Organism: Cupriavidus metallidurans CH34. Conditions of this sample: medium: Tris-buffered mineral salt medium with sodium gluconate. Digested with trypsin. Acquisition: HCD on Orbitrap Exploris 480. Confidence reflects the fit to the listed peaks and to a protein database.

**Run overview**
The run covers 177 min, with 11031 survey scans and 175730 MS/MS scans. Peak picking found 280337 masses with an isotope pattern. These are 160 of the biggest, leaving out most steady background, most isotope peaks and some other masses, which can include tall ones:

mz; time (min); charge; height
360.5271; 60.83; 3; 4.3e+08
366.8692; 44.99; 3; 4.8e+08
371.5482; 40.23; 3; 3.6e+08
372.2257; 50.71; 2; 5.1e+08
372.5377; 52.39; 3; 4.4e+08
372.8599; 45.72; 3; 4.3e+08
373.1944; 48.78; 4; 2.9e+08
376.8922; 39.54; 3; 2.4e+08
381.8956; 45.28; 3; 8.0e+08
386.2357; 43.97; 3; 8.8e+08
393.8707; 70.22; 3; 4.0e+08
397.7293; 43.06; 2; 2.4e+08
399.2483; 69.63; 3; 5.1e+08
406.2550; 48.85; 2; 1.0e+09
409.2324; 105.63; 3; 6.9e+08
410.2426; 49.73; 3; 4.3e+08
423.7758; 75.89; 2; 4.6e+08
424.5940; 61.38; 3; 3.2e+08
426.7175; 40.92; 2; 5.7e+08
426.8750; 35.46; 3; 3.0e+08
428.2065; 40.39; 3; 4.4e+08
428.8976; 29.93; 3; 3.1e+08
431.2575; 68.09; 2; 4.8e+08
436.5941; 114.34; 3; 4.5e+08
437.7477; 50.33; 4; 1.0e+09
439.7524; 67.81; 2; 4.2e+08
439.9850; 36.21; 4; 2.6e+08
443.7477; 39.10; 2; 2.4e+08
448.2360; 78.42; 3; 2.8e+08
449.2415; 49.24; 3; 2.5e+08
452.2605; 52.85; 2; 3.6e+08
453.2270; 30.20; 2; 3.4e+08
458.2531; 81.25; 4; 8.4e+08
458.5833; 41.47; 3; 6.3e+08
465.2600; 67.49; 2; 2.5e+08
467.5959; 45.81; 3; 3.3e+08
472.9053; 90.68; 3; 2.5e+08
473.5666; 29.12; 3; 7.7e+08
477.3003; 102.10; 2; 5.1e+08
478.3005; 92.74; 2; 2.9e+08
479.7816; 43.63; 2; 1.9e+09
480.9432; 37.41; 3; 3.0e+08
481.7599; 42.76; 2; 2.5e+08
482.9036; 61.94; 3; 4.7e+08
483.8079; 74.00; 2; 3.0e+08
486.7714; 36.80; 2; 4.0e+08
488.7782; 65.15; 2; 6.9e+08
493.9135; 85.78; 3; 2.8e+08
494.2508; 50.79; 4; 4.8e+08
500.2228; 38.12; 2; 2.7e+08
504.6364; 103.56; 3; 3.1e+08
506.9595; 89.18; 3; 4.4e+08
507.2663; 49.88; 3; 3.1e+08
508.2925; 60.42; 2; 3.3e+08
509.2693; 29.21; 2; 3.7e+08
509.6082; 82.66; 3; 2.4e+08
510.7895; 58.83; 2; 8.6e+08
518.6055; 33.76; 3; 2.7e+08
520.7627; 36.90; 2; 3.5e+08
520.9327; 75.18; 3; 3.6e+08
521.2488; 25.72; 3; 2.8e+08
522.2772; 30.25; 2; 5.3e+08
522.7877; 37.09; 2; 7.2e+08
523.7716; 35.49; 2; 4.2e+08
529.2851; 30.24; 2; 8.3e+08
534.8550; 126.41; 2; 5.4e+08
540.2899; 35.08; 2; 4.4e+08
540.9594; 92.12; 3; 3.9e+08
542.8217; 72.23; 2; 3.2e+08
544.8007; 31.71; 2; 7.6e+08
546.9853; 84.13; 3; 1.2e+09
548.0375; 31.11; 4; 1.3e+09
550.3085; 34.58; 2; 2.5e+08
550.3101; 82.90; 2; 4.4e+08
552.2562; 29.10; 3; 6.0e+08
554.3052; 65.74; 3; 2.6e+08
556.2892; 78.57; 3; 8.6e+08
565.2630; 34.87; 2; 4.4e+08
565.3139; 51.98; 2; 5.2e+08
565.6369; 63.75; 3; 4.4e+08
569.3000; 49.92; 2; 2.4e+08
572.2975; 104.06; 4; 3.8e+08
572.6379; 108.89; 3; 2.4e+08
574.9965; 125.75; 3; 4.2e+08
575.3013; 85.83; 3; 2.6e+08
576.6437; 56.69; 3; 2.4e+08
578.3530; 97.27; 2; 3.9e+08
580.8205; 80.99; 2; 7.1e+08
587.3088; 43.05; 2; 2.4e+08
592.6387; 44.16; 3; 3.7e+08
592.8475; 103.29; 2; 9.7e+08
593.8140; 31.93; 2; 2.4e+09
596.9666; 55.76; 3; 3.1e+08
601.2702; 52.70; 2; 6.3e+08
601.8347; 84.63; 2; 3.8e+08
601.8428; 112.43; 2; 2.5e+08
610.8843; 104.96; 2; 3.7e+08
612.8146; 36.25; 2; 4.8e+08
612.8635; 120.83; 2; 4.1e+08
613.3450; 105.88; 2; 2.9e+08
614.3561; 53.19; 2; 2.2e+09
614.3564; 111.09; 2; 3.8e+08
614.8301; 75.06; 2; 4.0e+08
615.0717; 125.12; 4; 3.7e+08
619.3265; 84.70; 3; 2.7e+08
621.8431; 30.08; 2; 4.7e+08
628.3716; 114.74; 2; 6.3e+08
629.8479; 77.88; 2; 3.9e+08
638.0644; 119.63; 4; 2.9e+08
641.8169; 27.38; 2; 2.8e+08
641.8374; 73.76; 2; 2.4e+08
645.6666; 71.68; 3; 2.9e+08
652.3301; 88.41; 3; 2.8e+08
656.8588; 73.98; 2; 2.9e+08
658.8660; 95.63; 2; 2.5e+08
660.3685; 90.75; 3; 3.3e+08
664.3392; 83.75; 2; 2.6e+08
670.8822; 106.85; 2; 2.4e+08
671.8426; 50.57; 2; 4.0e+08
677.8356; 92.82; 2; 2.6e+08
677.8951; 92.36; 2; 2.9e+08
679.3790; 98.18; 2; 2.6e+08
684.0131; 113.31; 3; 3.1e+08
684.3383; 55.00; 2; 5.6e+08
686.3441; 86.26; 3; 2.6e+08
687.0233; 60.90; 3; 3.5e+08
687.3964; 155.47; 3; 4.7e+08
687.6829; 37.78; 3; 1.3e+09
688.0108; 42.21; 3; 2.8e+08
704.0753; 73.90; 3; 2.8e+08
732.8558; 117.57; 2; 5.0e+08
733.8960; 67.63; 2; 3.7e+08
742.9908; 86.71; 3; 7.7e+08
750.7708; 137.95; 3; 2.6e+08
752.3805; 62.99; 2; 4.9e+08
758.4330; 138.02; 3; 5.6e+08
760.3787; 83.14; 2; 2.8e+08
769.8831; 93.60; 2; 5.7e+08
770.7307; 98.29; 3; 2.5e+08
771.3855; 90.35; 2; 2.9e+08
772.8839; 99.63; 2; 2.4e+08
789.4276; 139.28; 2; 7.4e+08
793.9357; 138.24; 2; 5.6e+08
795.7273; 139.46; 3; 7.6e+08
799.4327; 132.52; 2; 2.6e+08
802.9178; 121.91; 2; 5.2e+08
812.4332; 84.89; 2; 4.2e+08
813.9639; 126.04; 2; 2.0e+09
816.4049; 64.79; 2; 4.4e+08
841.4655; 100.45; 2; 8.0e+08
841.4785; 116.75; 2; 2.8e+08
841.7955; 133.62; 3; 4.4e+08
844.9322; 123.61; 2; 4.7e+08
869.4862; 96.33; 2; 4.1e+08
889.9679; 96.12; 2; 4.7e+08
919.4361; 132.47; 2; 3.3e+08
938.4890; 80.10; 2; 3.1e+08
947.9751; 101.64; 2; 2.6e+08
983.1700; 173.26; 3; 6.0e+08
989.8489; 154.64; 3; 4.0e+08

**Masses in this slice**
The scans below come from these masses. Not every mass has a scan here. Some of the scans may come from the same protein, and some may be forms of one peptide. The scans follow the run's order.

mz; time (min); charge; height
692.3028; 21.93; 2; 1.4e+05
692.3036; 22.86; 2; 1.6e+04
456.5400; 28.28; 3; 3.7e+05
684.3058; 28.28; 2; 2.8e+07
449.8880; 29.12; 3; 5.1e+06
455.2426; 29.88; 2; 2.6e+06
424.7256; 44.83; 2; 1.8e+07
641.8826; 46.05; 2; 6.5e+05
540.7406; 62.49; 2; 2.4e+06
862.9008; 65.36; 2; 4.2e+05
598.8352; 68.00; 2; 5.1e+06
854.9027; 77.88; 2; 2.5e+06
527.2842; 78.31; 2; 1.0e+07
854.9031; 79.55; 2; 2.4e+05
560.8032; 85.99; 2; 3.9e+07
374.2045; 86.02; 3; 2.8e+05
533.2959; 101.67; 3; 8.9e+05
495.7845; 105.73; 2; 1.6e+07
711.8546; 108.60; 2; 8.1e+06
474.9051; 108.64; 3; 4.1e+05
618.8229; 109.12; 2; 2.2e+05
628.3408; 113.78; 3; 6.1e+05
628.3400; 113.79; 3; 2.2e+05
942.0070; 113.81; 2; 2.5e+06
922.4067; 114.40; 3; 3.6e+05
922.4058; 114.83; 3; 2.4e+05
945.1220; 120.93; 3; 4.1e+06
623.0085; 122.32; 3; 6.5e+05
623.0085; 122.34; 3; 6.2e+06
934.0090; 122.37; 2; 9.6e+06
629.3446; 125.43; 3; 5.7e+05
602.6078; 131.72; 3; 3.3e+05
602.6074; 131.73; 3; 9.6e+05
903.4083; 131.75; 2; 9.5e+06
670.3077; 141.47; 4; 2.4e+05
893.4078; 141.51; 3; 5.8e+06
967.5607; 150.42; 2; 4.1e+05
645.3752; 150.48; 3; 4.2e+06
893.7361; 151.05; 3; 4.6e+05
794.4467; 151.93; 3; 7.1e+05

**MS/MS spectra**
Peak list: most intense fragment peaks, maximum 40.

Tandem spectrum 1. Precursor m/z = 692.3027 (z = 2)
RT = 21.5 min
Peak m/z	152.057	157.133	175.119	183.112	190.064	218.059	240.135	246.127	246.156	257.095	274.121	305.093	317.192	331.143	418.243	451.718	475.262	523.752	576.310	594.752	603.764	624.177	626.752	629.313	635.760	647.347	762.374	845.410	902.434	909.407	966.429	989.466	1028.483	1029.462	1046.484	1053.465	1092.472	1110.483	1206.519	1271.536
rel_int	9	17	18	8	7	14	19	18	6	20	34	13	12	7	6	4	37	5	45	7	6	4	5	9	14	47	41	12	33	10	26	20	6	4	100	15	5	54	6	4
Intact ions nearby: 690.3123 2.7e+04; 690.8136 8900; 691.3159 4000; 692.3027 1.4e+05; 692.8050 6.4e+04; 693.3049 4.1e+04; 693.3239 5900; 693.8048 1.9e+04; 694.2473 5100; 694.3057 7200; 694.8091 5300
Peptide candidates:
* LC(cam)GSGM(ox)DATGTAAR - confident
Protein: Beta-ketoadipyl-CoA thiolase (Rmet_3669, Q1LH35)
Assigned peaks: 175.119: y1; 246.156: y2; 317.192: y3; 418.243: y4; 475.262: y5; 576.310: y6; 647.347: y7; 762.374: y8; 909.407: y9; 966.429: y10; 1053.465: y11; 1110.483: y12; 635.760: y13^2+; 274.121: b2; 331.143: b3; 845.410: y9-CH4SO; 902.434: y10-CH4SO; 989.466: y11-CH4SO; 1046.484: y12-CH4SO; 1092.472: y12-H2O; 1206.519: y13-CH4SO; 603.764: y13-CH4SO^2+; 626.752: y13-H2O^2+; 246.127: a2; 190.064: C(cam)G-CO internal; 218.059: C(cam)G internal; 305.093: C(cam)GS internal

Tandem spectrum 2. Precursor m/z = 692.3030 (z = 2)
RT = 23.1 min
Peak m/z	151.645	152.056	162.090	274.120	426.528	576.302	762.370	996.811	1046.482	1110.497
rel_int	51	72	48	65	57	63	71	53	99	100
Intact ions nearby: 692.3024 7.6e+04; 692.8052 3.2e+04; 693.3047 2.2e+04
Same precursor as scan 1, but 2 min later. Recurring here: that scan's b2, y6, y8 and y12.
Peptide candidates:
* LC(cam)GSGM(ox)DATGTAAR - tentative
Protein: Beta-ketoadipyl-CoA thiolase (Rmet_3669, Q1LH35), if the peptide is right
Assigned peaks: 576.302: y6; 762.370: y8; 1110.497: y12; 274.120: b2; 1046.482: y12-CH4SO

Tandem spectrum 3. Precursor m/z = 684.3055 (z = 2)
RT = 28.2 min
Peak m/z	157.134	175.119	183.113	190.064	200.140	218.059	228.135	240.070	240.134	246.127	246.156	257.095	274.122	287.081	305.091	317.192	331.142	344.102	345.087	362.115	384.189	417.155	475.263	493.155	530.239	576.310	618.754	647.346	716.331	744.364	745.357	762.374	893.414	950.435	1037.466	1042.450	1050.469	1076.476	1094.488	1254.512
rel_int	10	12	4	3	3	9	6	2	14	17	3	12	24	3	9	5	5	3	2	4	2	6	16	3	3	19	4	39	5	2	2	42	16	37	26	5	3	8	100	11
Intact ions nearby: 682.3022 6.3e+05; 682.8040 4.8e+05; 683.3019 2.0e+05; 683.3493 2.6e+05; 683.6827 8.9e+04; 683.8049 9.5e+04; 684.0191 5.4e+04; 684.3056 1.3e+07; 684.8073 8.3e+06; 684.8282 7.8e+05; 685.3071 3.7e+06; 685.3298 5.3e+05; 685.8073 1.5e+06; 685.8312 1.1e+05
Relative to scan 1, the neutral mass is about 15.99 Da lighter. Shared peaks include scan 1's b3, y1, y2, y3, y5, y6, y7 and y8. Moved by the same mass: scan 1's y9 to 893.414, y10 to 950.435, y11 to 1037.466, y12 to 1094.488.
Peptide candidates:
* LC(cam)GSGMDATGTAAR - confident
Protein: Beta-ketoadipyl-CoA thiolase (Rmet_3669, Q1LH35)
Assigned peaks: 175.119: y1; 246.156: y2; 317.192: y3; 475.263: y5; 576.310: y6; 647.346: y7; 762.374: y8; 893.414: y9; 950.435: y10; 1037.466: y11; 1094.488: y12; 1254.512: y13; 274.122: b2; 331.142: b3; 744.364: y8-H2O; 1076.476: y12-H2O; 618.754: y13-H2O^2+; 246.127: a2; 190.064: C(cam)G-CO internal; 218.059: C(cam)G internal; 287.081: C(cam)GS-H2O internal; 305.091: C(cam)GS internal; 362.115: C(cam)GSG internal

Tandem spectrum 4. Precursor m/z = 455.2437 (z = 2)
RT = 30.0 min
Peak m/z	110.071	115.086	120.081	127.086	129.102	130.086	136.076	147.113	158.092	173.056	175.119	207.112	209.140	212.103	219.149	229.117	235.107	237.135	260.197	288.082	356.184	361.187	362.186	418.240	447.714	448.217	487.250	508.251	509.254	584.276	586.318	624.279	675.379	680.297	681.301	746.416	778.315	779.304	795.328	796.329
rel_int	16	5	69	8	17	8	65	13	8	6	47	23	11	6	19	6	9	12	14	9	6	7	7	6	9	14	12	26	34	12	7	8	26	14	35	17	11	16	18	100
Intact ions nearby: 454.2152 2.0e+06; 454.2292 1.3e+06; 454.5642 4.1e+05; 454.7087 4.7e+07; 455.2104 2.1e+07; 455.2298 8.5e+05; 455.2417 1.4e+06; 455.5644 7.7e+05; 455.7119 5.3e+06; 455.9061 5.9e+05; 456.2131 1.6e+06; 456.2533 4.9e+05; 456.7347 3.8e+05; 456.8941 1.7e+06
Peptide candidates:
* YAGSLSGVR - confident
Protein: Beta-ketoadipyl-CoA thiolase (Rmet_3669, Q1LH35)
Assigned peaks: 175.119: y1; 418.240: y4; 675.379: y7; 746.416: y8; 235.107: b2; 158.092: y1-NH3; 207.112: a2; 136.076: Y immonium

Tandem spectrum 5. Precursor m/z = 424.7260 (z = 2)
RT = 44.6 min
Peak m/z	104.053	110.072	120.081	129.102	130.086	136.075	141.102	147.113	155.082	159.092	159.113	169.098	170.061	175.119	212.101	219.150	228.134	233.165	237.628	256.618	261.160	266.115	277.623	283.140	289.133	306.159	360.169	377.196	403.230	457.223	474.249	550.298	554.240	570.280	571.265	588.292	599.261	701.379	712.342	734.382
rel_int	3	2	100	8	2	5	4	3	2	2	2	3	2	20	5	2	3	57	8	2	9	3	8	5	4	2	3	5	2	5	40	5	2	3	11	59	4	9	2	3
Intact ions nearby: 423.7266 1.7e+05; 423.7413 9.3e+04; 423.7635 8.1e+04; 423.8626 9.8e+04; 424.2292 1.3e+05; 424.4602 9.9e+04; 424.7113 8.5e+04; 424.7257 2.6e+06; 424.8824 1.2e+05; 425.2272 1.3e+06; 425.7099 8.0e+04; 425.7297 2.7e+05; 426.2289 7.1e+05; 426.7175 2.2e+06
Peptide candidates:
* FINPAMR - confident
Protein: Beta-ketoadipyl-CoA thiolase (Rmet_3669, Q1LH35)
Assigned peaks: 175.119: y1; 306.159: y2; 377.196: y3; 474.249: y4; 237.628: y4^2+; 588.292: y5; 701.379: y6; 261.160: b2; 289.133: y2-NH3; 360.169: y3-NH3; 457.223: y4-NH3; 571.265: y5-NH3; 233.165: a2; 141.102: PA-CO internal; 169.098: PA internal; 212.101: NP internal; 228.134: IN internal; 283.140: NPA internal; 104.053: M immonium; 120.081: F immonium

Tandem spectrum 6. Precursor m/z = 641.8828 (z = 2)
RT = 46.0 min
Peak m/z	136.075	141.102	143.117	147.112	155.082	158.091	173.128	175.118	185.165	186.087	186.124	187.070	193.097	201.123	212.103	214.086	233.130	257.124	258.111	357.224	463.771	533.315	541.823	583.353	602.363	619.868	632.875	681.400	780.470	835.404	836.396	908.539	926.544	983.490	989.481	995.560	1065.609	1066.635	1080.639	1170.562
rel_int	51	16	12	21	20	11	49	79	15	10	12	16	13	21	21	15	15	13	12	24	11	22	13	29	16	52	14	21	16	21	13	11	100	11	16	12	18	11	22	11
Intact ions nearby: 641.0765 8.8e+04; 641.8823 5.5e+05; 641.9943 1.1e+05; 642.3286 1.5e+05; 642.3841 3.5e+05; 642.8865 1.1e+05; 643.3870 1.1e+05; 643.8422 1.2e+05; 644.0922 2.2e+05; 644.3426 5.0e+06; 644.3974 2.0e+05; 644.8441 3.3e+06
Peptide candidates:
* TVRPNIVQSIR - confident
Protein: Barstar (Ribonuclease inhibitor) (Rmet_2985, Q1LJ18)
Assigned peaks: 175.118: y1; 602.363: y5; 926.544: y8; 463.771: y8^2+; 541.823: y9^2+; 201.123: b2; 357.224: b3; 681.400: b6; 780.470: b7; 908.539: b8; 995.560: b9; 158.091: y1-NH3; 1065.609: y9-NH3; 533.315: y9-NH3^2+; 173.128: a2; 632.875: prec-H2O^2+; 212.103: PN internal

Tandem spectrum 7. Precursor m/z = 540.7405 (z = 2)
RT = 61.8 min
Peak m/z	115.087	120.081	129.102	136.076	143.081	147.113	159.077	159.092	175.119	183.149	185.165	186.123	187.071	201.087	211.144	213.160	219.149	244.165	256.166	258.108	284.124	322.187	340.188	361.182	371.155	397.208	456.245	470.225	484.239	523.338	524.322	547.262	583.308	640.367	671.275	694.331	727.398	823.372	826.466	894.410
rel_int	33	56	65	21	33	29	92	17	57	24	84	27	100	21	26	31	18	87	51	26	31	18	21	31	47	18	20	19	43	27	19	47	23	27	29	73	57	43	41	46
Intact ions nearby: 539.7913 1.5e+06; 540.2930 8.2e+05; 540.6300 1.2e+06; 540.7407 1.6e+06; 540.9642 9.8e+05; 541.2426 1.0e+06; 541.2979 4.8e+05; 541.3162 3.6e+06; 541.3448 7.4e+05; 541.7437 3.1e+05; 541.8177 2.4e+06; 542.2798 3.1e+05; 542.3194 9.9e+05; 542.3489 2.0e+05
Peptide candidates:
* DAAEFWGER - confident
Protein: Barstar (Ribonuclease inhibitor) (Rmet_2985, Q1LJ18)
Assigned peaks: 175.119: y1; 361.182: y3; 547.262: y4; 694.331: y5; 823.372: y6; 894.410: y7; 187.071: b2; 258.108: b3; 159.077: a2; 120.081: F immonium; 159.092: W immonium
Probable second peptide in the scan: AAIVSPDAIPK [z=2] - 143.081: b2; 147.113: y1; 244.165: y2; 256.166: b3; 640.367: y6; 727.398: y7; 826.466: y8

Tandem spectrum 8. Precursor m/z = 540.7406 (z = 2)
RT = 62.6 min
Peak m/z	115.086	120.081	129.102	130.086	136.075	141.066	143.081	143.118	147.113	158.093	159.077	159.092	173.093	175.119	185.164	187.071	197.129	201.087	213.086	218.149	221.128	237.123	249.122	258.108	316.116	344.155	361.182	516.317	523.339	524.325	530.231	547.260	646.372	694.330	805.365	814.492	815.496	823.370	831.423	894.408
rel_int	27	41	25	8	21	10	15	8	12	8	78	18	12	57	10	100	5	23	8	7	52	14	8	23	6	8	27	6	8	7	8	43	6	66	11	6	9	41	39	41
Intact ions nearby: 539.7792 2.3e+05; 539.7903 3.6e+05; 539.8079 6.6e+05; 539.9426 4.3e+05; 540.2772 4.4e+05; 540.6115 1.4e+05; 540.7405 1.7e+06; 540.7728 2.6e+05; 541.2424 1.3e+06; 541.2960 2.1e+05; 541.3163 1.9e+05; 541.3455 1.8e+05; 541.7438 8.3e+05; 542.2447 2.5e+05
The same precursor as scan 7. The peaks in common include scan 7's b2, b3, y1, y3, y4, y5, y6 and y7.
Peptide candidates:
* DAAEFWGER - confident
Protein: Barstar (Ribonuclease inhibitor) (Rmet_2985, Q1LJ18)
Assigned peaks: 175.119: y1; 361.182: y3; 547.260: y4; 694.330: y5; 823.370: y6; 894.408: y7; 187.071: b2; 258.108: b3; 158.093: y1-NH3; 344.155: y3-NH3; 530.231: y4-NH3; 805.365: y6-H2O; 159.077: a2; 115.086: AA-CO internal; 143.081: AA internal; 173.093: AE-CO internal; 201.087: AE internal; 120.081: F immonium; 159.092: W immonium

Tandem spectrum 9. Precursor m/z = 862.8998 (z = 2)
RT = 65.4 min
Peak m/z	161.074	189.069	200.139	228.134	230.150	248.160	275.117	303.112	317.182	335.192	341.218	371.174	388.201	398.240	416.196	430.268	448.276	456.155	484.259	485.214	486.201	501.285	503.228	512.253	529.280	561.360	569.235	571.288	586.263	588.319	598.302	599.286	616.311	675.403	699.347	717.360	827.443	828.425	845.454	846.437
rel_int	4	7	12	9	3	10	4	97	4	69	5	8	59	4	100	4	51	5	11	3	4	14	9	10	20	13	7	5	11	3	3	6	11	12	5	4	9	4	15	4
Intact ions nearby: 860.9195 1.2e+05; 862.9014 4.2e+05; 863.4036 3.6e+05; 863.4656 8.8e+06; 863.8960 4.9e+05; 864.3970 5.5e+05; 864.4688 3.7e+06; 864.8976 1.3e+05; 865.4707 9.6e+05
Peptide candidates:
* AGEANLM(ox)ISGGVESMSR - tentative
* AGEANLMISGGVESM(ox)SR - doubtful
The doubt is over which residue is modified.
Protein: Beta-ketoadipyl-CoA thiolase (Rmet_3669, Q1LH35), if the peptide is right
Assigned peaks under the best match: 503.228: y10-NH3^2+

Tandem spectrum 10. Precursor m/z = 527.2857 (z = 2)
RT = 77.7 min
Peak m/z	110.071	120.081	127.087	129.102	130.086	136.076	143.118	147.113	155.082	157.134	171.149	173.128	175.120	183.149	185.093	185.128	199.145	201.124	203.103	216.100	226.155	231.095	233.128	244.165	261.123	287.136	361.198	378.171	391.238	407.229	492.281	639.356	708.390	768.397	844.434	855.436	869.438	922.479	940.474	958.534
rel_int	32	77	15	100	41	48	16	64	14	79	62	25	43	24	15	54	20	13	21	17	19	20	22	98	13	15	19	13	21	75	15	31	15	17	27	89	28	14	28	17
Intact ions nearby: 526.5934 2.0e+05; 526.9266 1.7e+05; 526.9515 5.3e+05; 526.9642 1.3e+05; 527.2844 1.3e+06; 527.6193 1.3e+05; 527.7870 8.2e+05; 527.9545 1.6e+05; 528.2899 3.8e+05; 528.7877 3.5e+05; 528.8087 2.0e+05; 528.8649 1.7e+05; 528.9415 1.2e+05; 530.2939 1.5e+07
Peptide candidates:
* IATEFTFPK - confident
Protein: Barstar (Ribonuclease inhibitor) (Rmet_2985, Q1LJ18)
Assigned peaks: 147.113: y1; 244.165: y2; 391.238: y3; 492.281: y4; 639.356: y5; 768.397: y6; 869.438: y7; 940.474: y8; 185.128: b2; 129.102: y1-H2O; 130.086: y1-NH3; 226.155: y2-H2O; 922.479: y8-H2O; 157.134: a2; 120.081: F immonium

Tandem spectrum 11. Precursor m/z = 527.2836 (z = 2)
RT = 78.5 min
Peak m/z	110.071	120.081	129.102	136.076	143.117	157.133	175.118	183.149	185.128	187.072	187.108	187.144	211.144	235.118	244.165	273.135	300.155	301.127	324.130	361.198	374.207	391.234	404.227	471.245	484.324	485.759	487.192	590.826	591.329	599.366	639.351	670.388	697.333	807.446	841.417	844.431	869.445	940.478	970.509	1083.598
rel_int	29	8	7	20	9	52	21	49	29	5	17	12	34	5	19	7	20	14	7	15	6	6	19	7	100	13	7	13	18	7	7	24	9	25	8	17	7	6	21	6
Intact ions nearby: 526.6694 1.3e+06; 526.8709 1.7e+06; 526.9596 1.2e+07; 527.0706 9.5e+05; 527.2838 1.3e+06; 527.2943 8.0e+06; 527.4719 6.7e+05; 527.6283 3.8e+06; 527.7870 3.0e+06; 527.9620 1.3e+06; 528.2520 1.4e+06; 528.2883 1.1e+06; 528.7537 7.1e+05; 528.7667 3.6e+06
The same precursor as scan 10. Shared peaks include scan 10's b2, y2, y3, y5, y7 and y8.
Peptide candidates:
* IATEFTFPK - fairly confident
Protein: Barstar (Ribonuclease inhibitor) (Rmet_2985, Q1LJ18)
Assigned peaks: 244.165: y2; 391.234: y3; 639.351: y5; 869.445: y7; 940.478: y8; 185.128: b2; 129.102: y1-H2O; 374.207: y3-NH3; 157.133: a2; 120.081: F immonium
Probable second peptide in the scan: IADVPIYHADPIVR [z=3] - 175.118: y1; 300.155: b3; 484.324: y4; 670.388: y6; 807.446: y7; 970.509: y8; 1083.598: y9

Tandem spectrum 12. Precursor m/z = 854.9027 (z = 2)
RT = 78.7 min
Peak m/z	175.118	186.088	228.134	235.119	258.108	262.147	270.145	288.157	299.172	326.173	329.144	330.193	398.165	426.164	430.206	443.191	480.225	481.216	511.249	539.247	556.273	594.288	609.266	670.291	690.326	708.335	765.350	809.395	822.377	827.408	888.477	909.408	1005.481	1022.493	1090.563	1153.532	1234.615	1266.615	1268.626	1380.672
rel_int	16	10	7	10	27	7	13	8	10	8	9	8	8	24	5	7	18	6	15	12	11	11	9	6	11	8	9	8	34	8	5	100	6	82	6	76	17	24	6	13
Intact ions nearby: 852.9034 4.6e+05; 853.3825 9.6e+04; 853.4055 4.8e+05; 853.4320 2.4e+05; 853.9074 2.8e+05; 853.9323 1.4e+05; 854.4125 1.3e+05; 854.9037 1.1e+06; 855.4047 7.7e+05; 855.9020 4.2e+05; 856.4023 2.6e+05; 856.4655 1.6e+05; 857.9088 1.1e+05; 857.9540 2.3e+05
Peptide candidates:
* AGEANLMISGGVESMSR - confident
Protein: Beta-ketoadipyl-CoA thiolase (Rmet_3669, Q1LH35)
Assigned peaks: 175.118: y1; 262.147: y2; 480.225: y4; 609.266: y5; 708.335: y6; 765.350: y7; 822.377: y8; 909.408: y9; 1022.493: y10; 1153.532: y11; 1266.615: y12; 1380.672: y13; 258.108: b3; 329.144: b4; 443.191: b5; 556.273: b6; 690.326: y6-H2O; 426.164: b5-NH3; 539.247: b6-NH3; 670.291: b7-NH3; 186.088: AN internal; 228.134: NL internal; 299.172: ANL internal

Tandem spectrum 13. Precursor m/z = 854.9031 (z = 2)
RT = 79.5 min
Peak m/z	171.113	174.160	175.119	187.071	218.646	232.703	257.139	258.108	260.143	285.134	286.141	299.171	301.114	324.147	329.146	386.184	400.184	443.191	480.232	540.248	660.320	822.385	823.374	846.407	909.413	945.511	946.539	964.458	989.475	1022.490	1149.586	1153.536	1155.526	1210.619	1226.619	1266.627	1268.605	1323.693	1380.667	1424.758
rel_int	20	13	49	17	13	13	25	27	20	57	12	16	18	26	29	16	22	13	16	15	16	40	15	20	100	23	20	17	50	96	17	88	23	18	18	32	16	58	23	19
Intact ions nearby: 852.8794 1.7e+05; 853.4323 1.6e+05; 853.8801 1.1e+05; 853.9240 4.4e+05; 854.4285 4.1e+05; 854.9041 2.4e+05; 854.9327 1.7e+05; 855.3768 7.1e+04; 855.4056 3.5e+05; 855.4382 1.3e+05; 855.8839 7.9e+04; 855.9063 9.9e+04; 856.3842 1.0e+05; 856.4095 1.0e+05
Same precursor as scan 12. The peaks in common include scan 12's y1, y4, y8, y9, y10, y11, y12 and y13.
Peptide candidates:
* AGEANLMISGGVESMSR - confident
Protein: Beta-ketoadipyl-CoA thiolase (Rmet_3669, Q1LH35)
Assigned peaks: 175.119: y1; 480.232: y4; 822.385: y8; 909.413: y9; 1022.490: y10; 1153.536: y11; 1266.627: y12; 1380.667: y13; 258.108: b3; 329.146: b4; 443.191: b5; 846.407: prec-NH3^2+; 187.071: GE internal; 286.141: GVE internal; 299.171: ANL internal

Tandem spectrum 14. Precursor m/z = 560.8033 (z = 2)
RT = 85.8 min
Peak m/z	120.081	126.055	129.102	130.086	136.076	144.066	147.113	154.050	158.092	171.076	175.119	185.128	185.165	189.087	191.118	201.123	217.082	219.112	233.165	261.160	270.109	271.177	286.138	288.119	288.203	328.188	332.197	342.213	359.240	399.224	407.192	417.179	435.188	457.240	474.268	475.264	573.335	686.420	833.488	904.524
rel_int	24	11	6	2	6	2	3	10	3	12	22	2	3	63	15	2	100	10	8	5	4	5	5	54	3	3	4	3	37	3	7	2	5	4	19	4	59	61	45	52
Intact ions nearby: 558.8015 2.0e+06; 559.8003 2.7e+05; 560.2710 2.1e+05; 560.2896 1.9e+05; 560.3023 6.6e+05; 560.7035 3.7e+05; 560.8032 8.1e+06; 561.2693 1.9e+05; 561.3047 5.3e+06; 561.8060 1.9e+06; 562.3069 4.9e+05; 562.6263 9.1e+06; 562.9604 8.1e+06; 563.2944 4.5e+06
Peptide candidates:
* SEAFIVDAIR - confident
Protein: Beta-ketoadipyl-CoA thiolase (Rmet_3669, Q1LH35)
Assigned peaks: 175.119: y1; 288.203: y2; 359.240: y3; 474.268: y4; 573.335: y5; 686.420: y6; 833.488: y7; 904.524: y8; 217.082: b2; 288.119: b3; 435.188: b4; 158.092: y1-NH3; 271.177: y2-NH3; 342.213: y3-NH3; 457.240: y4-NH3; 270.109: b3-H2O; 417.179: b4-H2O; 189.087: a2; 407.192: a4; 185.128: AI internal; 191.118: AF-CO internal; 219.112: AF internal; 233.165: FI-CO internal; 261.160: FI internal; 286.138: VDA internal; 328.188: IVD internal; 332.197: AFI internal; 399.224: IVDA internal; 120.081: F immonium

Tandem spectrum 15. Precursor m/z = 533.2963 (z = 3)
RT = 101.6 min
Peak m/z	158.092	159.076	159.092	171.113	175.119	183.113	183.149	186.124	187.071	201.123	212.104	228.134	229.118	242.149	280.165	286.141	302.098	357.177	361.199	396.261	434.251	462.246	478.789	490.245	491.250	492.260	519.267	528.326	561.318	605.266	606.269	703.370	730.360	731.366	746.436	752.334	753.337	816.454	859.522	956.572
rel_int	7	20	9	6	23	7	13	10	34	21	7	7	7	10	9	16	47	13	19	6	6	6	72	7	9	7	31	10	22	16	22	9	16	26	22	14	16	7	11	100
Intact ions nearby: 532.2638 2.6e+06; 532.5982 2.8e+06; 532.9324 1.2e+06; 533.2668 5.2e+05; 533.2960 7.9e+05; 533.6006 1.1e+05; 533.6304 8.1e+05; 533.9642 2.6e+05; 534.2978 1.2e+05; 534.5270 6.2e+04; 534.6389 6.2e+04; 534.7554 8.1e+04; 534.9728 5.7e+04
Peptide candidates:
* ADDLGAVPLK(cam)ALMAR - fairly confident
Protein: Beta-ketoadipyl-CoA thiolase (Rmet_3669, Q1LH35)
Assigned peaks: 175.119: y1; 561.318: y5; 746.436: y6; 859.522: y7; 956.572: y8; 478.789: y8^2+; 528.326: y9^2+; 187.071: b2; 302.098: b3; 158.092: y1-NH3; 159.076: a2; 171.113: LG internal; 201.123: DL-CO internal; 228.134: GAV internal; 229.118: DL internal; 242.149: LGA internal; 286.141: DLG internal; 357.177: DLGA internal; 396.261: PLK(cam) internal

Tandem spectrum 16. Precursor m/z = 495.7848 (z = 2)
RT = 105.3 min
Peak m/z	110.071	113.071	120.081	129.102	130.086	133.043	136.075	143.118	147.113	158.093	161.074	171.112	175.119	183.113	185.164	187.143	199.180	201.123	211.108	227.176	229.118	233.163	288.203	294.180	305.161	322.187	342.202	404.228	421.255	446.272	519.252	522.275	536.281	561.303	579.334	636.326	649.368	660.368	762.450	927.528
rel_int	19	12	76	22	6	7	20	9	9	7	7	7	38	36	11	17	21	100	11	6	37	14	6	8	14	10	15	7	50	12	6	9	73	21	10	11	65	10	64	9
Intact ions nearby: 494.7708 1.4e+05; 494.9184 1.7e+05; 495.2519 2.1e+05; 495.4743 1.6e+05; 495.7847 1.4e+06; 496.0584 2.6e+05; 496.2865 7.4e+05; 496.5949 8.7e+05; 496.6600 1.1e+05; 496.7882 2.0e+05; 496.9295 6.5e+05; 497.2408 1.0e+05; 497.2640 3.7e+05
Peptide candidates:
* EVLLDVFR - confident
Protein: Barstar (Ribonuclease inhibitor) (Rmet_2985, Q1LJ18)
Assigned peaks: 175.119: y1; 322.187: y2; 421.255: y3; 536.281: y4; 649.368: y5; 762.450: y6; 229.118: b2; 342.202: b3; 158.093: y1-NH3; 305.161: y2-NH3; 404.228: y3-NH3; 519.252: y4-NH3; 211.108: b2-H2O; 201.123: a2; 199.180: LL-CO internal; 227.176: LL internal; 120.081: F immonium

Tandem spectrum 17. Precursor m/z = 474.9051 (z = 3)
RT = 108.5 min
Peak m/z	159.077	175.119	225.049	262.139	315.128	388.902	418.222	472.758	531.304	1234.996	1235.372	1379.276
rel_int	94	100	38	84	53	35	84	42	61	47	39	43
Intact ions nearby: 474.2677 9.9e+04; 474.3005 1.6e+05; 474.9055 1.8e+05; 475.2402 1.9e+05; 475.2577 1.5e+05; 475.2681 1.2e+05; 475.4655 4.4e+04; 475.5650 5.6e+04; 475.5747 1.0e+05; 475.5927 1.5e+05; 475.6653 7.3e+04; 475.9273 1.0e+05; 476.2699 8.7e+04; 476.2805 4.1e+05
Peptide candidates:
* DAQIFDTTIGWR - fairly confident
Protein: Beta-ketoadipyl-CoA thiolase (Rmet_3669, Q1LH35)
Assigned peaks: 175.119: y1; 418.222: y3; 531.304: y4; 315.128: b3; 159.077: a2

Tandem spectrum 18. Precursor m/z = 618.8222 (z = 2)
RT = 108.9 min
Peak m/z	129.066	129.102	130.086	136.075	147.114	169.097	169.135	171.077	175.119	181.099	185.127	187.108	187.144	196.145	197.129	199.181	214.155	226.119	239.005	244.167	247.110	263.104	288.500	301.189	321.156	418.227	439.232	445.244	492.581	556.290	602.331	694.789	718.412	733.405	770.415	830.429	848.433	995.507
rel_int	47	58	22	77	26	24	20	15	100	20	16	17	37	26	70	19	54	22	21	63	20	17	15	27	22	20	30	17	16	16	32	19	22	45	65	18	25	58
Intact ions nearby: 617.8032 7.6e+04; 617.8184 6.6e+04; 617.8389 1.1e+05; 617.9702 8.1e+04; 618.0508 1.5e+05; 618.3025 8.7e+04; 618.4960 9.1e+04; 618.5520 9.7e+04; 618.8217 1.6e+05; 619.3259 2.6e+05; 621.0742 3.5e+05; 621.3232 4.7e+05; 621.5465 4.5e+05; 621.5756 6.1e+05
Peptide candidates:
* QIFDTTIGWR - confident
Protein: Beta-ketoadipyl-CoA thiolase (Rmet_3669, Q1LH35)
Assigned peaks: 175.119: y1; 418.227: y3; 733.405: y6; 848.433: y7; 995.507: y8; 830.429: y7-H2O; 214.155: a2

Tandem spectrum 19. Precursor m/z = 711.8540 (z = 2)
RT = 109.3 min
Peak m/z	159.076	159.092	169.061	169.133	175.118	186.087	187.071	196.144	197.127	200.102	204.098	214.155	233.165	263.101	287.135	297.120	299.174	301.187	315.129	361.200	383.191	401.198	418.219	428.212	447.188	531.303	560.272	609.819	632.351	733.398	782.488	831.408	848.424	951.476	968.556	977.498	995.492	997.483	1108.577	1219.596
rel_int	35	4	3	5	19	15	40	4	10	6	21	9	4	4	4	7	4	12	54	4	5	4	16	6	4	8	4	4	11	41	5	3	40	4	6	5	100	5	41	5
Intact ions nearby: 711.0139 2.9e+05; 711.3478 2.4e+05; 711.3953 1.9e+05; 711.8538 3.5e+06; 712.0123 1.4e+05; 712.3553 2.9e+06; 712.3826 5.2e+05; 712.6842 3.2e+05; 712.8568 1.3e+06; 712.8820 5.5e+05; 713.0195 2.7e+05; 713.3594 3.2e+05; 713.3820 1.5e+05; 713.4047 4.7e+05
The same neutral mass as scan 17, at another charge. Recurring here: that scan's b3, y1, y3 and y4.
Peptide candidates:
* DAQIFDTTIGWR - confident
Protein: Beta-ketoadipyl-CoA thiolase (Rmet_3669, Q1LH35)
Assigned peaks: 175.118: y1; 361.200: y2; 418.219: y3; 531.303: y4; 632.351: y5; 733.398: y6; 848.424: y7; 995.492: y8; 1108.577: y9; 187.071: b2; 315.129: b3; 428.212: b4; 609.819: y10-H2O^2+; 169.061: b2-H2O; 297.120: b3-H2O; 159.076: a2; 287.135: a3; 200.102: AQ internal; 263.101: FD internal; 159.092: W immonium

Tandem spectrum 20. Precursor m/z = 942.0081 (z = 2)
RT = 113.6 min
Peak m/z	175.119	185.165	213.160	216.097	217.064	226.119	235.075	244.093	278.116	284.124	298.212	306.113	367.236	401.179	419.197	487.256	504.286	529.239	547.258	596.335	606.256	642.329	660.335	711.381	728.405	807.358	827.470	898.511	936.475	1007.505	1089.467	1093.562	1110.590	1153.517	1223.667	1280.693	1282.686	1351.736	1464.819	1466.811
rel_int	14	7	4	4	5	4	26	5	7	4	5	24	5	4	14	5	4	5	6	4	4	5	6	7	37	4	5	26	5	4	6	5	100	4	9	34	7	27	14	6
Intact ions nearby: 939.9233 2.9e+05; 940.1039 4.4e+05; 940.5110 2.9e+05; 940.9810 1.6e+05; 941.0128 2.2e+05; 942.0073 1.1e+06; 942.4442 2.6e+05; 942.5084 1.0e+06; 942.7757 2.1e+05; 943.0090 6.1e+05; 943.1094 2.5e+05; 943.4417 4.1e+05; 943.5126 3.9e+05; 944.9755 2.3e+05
Peptide candidates:
* M(ox)SALLAGLPDAVPGATINR - confident
Protein: Beta-ketoadipyl-CoA thiolase (Rmet_3669, Q1LH35)
Assigned peaks: 175.119: y1; 728.405: y7; 827.470: y8; 898.511: y9; 1110.590: y11; 1223.667: y12; 1280.693: y13; 1351.736: y14; 1464.819: y15; 235.075: b2; 306.113: b3; 419.197: b4; 660.335: b7; 711.381: y7-NH3; 1093.562: y11-NH3; 217.064: b2-H2O; 642.329: b7-H2O; 278.116: a3; 226.119: PGA internal; 284.124: PDA internal; 298.212: ALL internal

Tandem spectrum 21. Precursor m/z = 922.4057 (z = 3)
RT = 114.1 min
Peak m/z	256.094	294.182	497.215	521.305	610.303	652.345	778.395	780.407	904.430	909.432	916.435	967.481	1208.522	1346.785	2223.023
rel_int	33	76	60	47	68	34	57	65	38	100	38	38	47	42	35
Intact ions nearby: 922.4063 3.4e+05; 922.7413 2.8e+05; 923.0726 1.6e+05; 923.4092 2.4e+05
Peptide candidates:
* LPPAC(cam)APAMVAC(cam)DDN(deam)GTNEGAMNLFK - leaning
* LPPAC(cam)APAMVAC(cam)DDNGTN(deam)EGAMNLFK - doubtful
Protein: Barstar (Ribonuclease inhibitor) (Rmet_2985, Q1LJ18)
Assigned peaks under the best match: 294.182: y2; 521.305: y4; 652.345: y5; 780.407: y7; 610.303: b6; 778.395: b8; 909.432: b9; 497.215: PPAC(cam)A internal

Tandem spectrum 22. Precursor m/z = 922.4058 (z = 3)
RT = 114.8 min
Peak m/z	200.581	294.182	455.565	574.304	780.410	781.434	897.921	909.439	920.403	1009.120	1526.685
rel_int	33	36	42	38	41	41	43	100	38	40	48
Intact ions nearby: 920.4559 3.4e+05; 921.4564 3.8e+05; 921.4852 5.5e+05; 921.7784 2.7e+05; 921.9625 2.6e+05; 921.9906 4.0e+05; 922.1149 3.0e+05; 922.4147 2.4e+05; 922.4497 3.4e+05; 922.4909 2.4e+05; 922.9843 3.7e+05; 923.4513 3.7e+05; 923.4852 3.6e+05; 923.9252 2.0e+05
Peptide candidates:
* LPPAC(cam)APAMVAC(cam)DDN(deam)GTNEGAMNLFK - tentative
* LPPAC(cam)APAMVAC(cam)DDNGTN(deam)EGAMNLFK - doubtful
Protein: Barstar (Ribonuclease inhibitor) (Rmet_2985, Q1LJ18), if the peptide is right
Assigned peaks under the best match: 294.182: y2; 780.410: y7; 909.439: b9

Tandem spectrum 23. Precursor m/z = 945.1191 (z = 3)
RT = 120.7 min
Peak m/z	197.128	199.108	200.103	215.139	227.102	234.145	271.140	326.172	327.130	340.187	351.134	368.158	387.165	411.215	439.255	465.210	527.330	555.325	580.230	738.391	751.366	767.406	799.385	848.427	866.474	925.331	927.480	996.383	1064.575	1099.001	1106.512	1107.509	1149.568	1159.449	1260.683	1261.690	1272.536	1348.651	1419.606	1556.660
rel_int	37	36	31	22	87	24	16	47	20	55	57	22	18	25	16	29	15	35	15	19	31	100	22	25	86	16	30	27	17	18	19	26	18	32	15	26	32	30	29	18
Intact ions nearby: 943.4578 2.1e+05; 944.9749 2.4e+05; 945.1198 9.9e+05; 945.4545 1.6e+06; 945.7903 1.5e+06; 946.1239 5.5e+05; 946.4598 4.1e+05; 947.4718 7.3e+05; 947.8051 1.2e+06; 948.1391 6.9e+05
Peptide candidates:
* VPELAQAAAALNQHFLYANC(cam)ADC(cam)ASK - fairly confident
Protein: Barstar (Ribonuclease inhibitor) (Rmet_2985, Q1LJ18)
Assigned peaks: 234.145: y2; 465.210: y4; 996.383: y9; 1159.449: y10; 1272.536: y11; 1419.606: y12; 1556.660: y13; 197.128: b2; 326.172: b3; 439.255: b4; 271.140: AQA internal; 340.187: PEL internal

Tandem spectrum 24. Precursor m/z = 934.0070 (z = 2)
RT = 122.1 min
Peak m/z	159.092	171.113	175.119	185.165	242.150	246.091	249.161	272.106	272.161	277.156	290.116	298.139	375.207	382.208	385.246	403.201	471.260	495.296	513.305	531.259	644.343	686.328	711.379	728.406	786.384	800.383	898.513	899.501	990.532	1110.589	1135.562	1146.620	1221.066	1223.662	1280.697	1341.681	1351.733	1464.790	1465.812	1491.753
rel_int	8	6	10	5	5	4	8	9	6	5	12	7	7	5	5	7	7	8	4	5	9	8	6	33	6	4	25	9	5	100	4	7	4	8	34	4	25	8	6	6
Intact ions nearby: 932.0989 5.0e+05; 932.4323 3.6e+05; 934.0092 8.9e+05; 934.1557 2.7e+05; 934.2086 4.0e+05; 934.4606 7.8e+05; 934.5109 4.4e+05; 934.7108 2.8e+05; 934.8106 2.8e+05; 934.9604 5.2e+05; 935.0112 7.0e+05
Compared with scan 20, this peptide measures about 16.00 Da lighter. Shared peaks include that scan's y1, y7, y9, y11, y13 and y14. Moved by the same mass: that scan's b3 to 290.116, b4 to 403.201, b7 to 644.343.
Peptide candidates:
* MSALLAGLPDAVPGATINR - confident
Protein: Beta-ketoadipyl-CoA thiolase (Rmet_3669, Q1LH35)
Assigned peaks: 175.119: y1; 728.406: y7; 898.513: y9; 1110.589: y11; 1280.697: y13; 1351.733: y14; 290.116: b3; 403.201: b4; 644.343: b7; 711.379: y7-NH3; 272.106: b3-H2O; 375.207: a4; 171.113: GL internal; 242.150: LAG internal; 272.161: SAL internal; 385.246: SALL internal

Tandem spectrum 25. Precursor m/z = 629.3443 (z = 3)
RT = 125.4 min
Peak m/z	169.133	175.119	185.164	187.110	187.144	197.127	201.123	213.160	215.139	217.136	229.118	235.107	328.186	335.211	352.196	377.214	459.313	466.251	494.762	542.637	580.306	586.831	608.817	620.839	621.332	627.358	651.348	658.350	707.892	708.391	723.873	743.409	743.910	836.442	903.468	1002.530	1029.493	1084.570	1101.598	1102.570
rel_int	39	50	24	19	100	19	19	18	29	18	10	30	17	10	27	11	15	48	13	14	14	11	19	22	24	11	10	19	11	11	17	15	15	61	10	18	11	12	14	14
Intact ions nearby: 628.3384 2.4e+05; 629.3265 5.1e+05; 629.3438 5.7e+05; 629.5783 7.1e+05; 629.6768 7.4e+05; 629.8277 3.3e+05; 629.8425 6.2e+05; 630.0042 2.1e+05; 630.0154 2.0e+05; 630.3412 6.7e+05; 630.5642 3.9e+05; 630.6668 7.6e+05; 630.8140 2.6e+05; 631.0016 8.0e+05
Peptide candidates:
* TLGEALEAVFADRPQLR - confident
Protein: MoaD/ThiS family protein (Rmet_4637, Q1LEC7)
Assigned peaks: 175.119: y1; 335.211: y5^2+; 586.831: y10^2+; 651.348: y11^2+; 707.892: y12^2+; 743.409: y13^2+; 836.442: y15^2+; 215.139: b2; 1102.570: b11; 197.127: b2-H2O; 1084.570: b11-H2O; 187.144: a2; 708.391: y12^2+ iso1; 743.910: y13^2+ iso1

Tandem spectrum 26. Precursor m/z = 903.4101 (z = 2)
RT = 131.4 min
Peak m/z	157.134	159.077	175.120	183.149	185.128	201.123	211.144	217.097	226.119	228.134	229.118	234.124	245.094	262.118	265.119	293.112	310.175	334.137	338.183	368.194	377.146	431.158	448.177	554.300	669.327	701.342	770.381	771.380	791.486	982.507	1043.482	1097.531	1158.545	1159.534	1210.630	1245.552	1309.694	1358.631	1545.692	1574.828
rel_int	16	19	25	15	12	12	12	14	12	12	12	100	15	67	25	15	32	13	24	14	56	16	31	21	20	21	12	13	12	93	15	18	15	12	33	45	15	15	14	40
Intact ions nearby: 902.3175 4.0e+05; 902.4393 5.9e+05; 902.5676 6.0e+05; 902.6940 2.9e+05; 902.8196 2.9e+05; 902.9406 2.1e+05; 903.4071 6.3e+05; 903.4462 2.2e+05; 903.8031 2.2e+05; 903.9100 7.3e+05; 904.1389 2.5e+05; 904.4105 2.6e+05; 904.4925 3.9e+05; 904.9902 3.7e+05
Peptide candidates:
* NFDALSDC(cam)LTDMIYK - confident
Protein: Barstar (Ribonuclease inhibitor) (Rmet_2985, Q1LJ18)
Assigned peaks: 310.175: y2; 554.300: y4; 669.327: y5; 770.381: y6; 1043.482: y8; 1245.552: y10; 1358.631: y11; 262.118: b2; 377.146: b3; 448.177: b4; 245.094: b2-NH3; 431.158: b4-NH3; 234.124: a2; 157.134: AL-CO internal; 185.128: AL internal; 201.123: LS internal; 334.137: FDA internal

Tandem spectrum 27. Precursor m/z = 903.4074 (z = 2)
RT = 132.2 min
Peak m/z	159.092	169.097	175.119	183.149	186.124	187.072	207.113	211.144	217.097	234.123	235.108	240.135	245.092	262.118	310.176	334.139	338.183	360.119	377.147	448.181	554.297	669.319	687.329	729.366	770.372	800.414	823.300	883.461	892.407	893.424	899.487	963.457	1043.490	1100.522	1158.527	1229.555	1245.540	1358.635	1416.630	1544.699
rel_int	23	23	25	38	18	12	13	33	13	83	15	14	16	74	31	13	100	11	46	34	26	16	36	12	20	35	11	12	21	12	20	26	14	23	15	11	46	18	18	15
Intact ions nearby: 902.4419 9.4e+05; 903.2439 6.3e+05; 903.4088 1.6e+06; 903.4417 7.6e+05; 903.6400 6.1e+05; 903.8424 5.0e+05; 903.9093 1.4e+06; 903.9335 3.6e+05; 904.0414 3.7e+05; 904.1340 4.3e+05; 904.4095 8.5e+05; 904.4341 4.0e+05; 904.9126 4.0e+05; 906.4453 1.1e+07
The same precursor as scan 26. Shared peaks include scan 26's b4, y2, y4, y5, y6, y8, y10 and y11.
Peptide candidates:
* NFDALSDC(cam)LTDMIYK - confident
Protein: Barstar (Ribonuclease inhibitor) (Rmet_2985, Q1LJ18)
Assigned peaks: 310.176: y2; 554.297: y4; 669.319: y5; 770.372: y6; 883.461: y7; 1043.490: y8; 1158.527: y9; 1245.540: y10; 1358.635: y11; 1544.699: y13; 262.118: b2; 377.147: b3; 448.181: b4; 245.092: b2-NH3; 360.119: b3-NH3; 234.123: a2; 187.072: DA internal; 334.139: FDA internal

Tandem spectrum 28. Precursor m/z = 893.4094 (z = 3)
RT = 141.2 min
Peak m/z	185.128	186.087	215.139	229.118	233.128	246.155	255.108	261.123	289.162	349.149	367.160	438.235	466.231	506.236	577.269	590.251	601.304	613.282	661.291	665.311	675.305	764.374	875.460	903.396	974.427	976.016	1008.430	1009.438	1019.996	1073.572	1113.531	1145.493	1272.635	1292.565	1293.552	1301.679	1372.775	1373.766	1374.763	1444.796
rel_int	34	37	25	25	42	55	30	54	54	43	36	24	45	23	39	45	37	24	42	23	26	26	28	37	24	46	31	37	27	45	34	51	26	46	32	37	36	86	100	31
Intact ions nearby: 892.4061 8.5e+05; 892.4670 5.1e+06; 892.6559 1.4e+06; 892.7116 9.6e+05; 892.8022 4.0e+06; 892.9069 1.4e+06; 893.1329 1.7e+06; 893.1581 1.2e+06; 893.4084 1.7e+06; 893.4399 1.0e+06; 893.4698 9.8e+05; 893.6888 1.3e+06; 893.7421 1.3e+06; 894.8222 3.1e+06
Peptide candidates:
* NASVDWSAIDDVIFGNANQAGEDNR - fairly confident
Protein: Beta-ketoadipyl-CoA thiolase (Rmet_3669, Q1LH35)
Assigned peaks: 289.162: y2; 590.251: y5; 661.291: y6; 903.396: y8; 974.427: y9; 1145.493: y11; 1292.565: y12; 186.087: b2; 255.108: b3-H2O

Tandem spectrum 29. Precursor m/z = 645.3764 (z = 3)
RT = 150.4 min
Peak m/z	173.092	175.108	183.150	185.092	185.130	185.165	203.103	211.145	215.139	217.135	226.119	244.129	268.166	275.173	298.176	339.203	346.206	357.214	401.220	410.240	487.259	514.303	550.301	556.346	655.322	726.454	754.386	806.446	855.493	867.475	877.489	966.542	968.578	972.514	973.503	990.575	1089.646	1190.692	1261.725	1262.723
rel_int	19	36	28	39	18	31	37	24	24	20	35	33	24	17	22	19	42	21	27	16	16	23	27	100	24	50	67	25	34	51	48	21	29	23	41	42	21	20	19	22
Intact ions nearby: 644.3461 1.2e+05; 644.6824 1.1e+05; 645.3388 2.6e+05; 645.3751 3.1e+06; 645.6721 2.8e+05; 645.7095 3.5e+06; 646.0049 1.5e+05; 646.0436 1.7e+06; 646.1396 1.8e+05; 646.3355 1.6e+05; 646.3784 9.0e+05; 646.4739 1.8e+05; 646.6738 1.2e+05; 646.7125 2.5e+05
Peptide candidates:
* AGPQPGFVIVLEGLPIAQK - confident
Protein: Barstar (Ribonuclease inhibitor) (Rmet_2985, Q1LJ18)
Assigned peaks: 275.173: y2; 346.206: y3; 556.346: y5; 726.454: y7; 855.493: y8; 968.578: y9; 226.119: b3; 655.322: b7; 754.386: b8; 867.475: b9; 966.542: b10; 268.166: GLP internal; 401.220: PGFV internal; 410.240: PIAQ internal; 514.303: PGFVI internal

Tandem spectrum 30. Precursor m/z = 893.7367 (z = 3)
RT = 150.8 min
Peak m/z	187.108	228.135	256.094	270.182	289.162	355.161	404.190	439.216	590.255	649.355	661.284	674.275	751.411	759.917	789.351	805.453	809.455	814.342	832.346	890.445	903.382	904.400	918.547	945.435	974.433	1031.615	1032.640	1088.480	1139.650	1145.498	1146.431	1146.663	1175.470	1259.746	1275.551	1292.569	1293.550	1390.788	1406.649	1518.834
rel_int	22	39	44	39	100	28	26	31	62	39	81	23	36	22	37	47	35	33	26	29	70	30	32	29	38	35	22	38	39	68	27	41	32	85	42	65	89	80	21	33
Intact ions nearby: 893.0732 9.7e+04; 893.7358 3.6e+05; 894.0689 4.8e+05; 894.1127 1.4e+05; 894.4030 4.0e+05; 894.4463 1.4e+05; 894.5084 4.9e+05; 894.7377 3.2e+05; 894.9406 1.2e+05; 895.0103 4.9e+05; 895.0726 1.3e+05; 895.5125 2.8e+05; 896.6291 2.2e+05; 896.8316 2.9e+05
Relative to scan 28, this peptide measures about 0.98 Da heavier. Shared peaks include scan 28's y2, y5, y6, y8, y9, y11 and y12.
Peptide candidates:
* N(deam)ASVDWSAIDDVIFGNANQAGEDNR - confident
Protein: Beta-ketoadipyl-CoA thiolase (Rmet_3669, Q1LH35)
Assigned peaks: 289.162: y2; 404.190: y3; 590.255: y5; 661.284: y6; 789.351: y7; 903.382: y8; 974.433: y9; 1088.480: y10; 1145.498: y11; 1292.569: y12; 674.275: b6; 832.346: b8; 945.435: b9; 1175.470: b11; 1275.551: y12-NH3; 256.094: b3-H2O; 355.161: b4-H2O; 814.342: b8-H2O; 187.108: SV internal

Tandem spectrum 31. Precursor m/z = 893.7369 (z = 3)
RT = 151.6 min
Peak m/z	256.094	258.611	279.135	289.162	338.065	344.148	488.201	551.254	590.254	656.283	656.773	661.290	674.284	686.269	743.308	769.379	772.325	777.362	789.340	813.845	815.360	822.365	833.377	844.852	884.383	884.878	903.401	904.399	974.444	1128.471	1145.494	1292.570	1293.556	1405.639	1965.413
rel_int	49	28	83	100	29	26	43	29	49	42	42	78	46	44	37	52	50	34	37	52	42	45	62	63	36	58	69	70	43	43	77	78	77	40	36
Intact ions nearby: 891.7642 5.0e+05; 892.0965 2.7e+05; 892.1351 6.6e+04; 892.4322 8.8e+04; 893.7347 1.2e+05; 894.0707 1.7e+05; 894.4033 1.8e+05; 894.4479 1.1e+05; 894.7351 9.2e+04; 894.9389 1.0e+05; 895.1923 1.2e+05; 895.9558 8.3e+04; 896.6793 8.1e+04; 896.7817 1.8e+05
The same precursor as scan 30. Shared peaks include scan 30's y2, y5, y6, y7, y8, y9, y11 and y12.
Peptide candidates:
* N(deam)ASVDWSAIDDVIFGNANQAGEDNR - fairly confident
Protein: Beta-ketoadipyl-CoA thiolase (Rmet_3669, Q1LH35)
Assigned peaks: 289.162: y2; 590.254: y5; 661.290: y6; 789.340: y7; 903.401: y8; 974.444: y9; 1145.494: y11; 1292.570: y12; 1405.639: y13; 488.201: b5; 674.284: b6; 258.611: y4-NH3^2+; 772.325: y7-NH3; 1128.471: y11-NH3; 256.094: b3-H2O; 743.308: b7-H2O; 344.148: IDD internal; 904.399: y8 iso1

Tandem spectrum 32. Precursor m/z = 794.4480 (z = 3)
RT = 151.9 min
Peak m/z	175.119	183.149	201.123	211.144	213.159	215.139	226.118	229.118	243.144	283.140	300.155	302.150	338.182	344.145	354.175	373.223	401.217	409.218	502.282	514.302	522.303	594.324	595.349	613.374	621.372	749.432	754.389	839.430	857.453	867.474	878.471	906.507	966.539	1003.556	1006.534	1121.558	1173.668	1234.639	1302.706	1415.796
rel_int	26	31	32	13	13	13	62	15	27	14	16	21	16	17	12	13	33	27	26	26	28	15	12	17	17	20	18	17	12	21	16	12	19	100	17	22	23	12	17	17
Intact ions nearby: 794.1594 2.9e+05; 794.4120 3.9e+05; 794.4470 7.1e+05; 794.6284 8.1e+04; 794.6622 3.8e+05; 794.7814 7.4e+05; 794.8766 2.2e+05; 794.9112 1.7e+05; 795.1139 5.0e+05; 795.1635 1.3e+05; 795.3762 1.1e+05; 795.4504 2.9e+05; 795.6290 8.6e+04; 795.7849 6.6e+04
Peptide candidates:
* AGPQPGFVIVLEGLPIAQK(cam)FDK - doubtful
Protein: Barstar (Ribonuclease inhibitor) (Rmet_2985, Q1LJ18), if the peptide is right
Assigned peaks: 594.324: y4; 906.507: y7; 1003.556: y8; 502.282: y8^2+; 1173.668: y10; 1302.706: y11; 1415.796: y12; 226.118: b3; 354.175: b4; 754.389: b8; 867.474: b9; 966.539: b10; 183.149: LP-CO internal; 211.144: LP internal; 213.159: VI internal; 283.140: GPQ internal; 300.155: LEG internal; 302.150: PGF internal; 401.217: PGFV internal; 514.302: PGFVI internal; 613.374: PGFVIV internal

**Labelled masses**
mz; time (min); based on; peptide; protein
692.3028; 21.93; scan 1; LC(cam)GSGM(ox)DATGTAAR; Beta-ketoadipyl-CoA thiolase (Q1LH35)
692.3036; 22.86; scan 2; LC(cam)GSGM(ox)DATGTAAR (uncertain); Beta-ketoadipyl-CoA thiolase (Q1LH35), if the peptide is right
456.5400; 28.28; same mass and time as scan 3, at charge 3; LC(cam)GSGMDATGTAAR; Beta-ketoadipyl-CoA thiolase (Q1LH35)
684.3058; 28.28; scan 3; LC(cam)GSGMDATGTAAR; Beta-ketoadipyl-CoA thiolase (Q1LH35)
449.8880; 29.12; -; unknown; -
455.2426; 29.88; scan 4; YAGSLSGVR; Beta-ketoadipyl-CoA thiolase (Q1LH35)
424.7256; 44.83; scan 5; FINPAMR; Beta-ketoadipyl-CoA thiolase (Q1LH35)
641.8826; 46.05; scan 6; TVRPNIVQSIR; Barstar (Ribonuclease inhibitor) (Q1LJ18)
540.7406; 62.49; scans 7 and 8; DAAEFWGER; Barstar (Ribonuclease inhibitor) (Q1LJ18)
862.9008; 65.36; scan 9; AGEANLM(ox)ISGGVESMSR (uncertain); Beta-ketoadipyl-CoA thiolase (Q1LH35), if the peptide is right
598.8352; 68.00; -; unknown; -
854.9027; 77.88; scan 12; AGEANLMISGGVESMSR; Beta-ketoadipyl-CoA thiolase (Q1LH35)
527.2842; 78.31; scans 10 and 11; IATEFTFPK; Barstar (Ribonuclease inhibitor) (Q1LJ18)
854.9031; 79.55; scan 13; AGEANLMISGGVESMSR; Beta-ketoadipyl-CoA thiolase (Q1LH35)
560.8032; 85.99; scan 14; SEAFIVDAIR; Beta-ketoadipyl-CoA thiolase (Q1LH35)
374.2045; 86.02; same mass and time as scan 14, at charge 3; SEAFIVDAIR; Beta-ketoadipyl-CoA thiolase (Q1LH35)
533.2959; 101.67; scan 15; ADDLGAVPLK(cam)ALMAR; Beta-ketoadipyl-CoA thiolase (Q1LH35)
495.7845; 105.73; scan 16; EVLLDVFR; Barstar (Ribonuclease inhibitor) (Q1LJ18)
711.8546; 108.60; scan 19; DAQIFDTTIGWR; Beta-ketoadipyl-CoA thiolase (Q1LH35)
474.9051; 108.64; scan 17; DAQIFDTTIGWR; Beta-ketoadipyl-CoA thiolase (Q1LH35)
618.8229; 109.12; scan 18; QIFDTTIGWR; Beta-ketoadipyl-CoA thiolase (Q1LH35)
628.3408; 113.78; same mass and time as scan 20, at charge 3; M(ox)SALLAGLPDAVPGATINR; Beta-ketoadipyl-CoA thiolase (Q1LH35)
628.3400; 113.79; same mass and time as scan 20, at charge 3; M(ox)SALLAGLPDAVPGATINR; Beta-ketoadipyl-CoA thiolase (Q1LH35)
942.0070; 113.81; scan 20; M(ox)SALLAGLPDAVPGATINR; Beta-ketoadipyl-CoA thiolase (Q1LH35)
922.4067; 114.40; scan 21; LPPAC(cam)APAMVAC(cam)DDN(deam)GTNEGAMNLFK (uncertain); Barstar (Ribonuclease inhibitor) (Q1LJ18)
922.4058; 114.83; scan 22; LPPAC(cam)APAMVAC(cam)DDN(deam)GTNEGAMNLFK (only a guess); Barstar (Ribonuclease inhibitor) (Q1LJ18), if the peptide is right
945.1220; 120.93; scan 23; VPELAQAAAALNQHFLYANC(cam)ADC(cam)ASK; Barstar (Ribonuclease inhibitor) (Q1LJ18)
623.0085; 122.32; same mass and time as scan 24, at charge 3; MSALLAGLPDAVPGATINR; Beta-ketoadipyl-CoA thiolase (Q1LH35)
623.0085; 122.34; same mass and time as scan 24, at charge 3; MSALLAGLPDAVPGATINR; Beta-ketoadipyl-CoA thiolase (Q1LH35)
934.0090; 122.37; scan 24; MSALLAGLPDAVPGATINR; Beta-ketoadipyl-CoA thiolase (Q1LH35)
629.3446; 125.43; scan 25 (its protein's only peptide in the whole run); TLGEALEAVFADRPQLR; MoaD/ThiS family protein (Q1LEC7) (rests on one peptide)
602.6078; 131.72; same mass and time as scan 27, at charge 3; NFDALSDC(cam)LTDMIYK; Barstar (Ribonuclease inhibitor) (Q1LJ18)
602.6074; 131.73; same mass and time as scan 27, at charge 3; NFDALSDC(cam)LTDMIYK; Barstar (Ribonuclease inhibitor) (Q1LJ18)
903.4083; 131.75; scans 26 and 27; NFDALSDC(cam)LTDMIYK; Barstar (Ribonuclease inhibitor) (Q1LJ18)
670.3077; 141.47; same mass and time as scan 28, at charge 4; NASVDWSAIDDVIFGNANQAGEDNR; Beta-ketoadipyl-CoA thiolase (Q1LH35)
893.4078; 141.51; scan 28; NASVDWSAIDDVIFGNANQAGEDNR; Beta-ketoadipyl-CoA thiolase (Q1LH35)
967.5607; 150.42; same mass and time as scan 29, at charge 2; AGPQPGFVIVLEGLPIAQK; Barstar (Ribonuclease inhibitor) (Q1LJ18)
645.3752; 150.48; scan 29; AGPQPGFVIVLEGLPIAQK; Barstar (Ribonuclease inhibitor) (Q1LJ18)
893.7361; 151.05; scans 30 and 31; N(deam)ASVDWSAIDDVIFGNANQAGEDNR; Beta-ketoadipyl-CoA thiolase (Q1LH35)
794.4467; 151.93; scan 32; AGPQPGFVIVLEGLPIAQK(cam)FDK (only a guess); Barstar (Ribonuclease inhibitor) (Q1LJ18), if the peptide is right

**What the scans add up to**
- Scans 1, 3, 4, 5, 12, 13, 14, 15, 17, 18, 19, 20, 24, 28, 30 and 31: 10 peptides of Beta-ketoadipyl-CoA thiolase (Rmet_3669, Q1LH35). These scans cover residues 2-11, 17-65, 70-102, 106-122 and 137-155 of its 400 residues. Scans 2 and 9 may belong here too.
- Scans 6, 7, 8, 10, 11, 16, 21, 23, 26, 27 and 29: 8 peptides of Barstar (Ribonuclease inhibitor) (Rmet_2985, Q1LJ18). These scans cover residues 50-86, 90-115, 122-130, 135-168 and 175-191 of its 202 residues. Scans 22 and 32 may belong here too.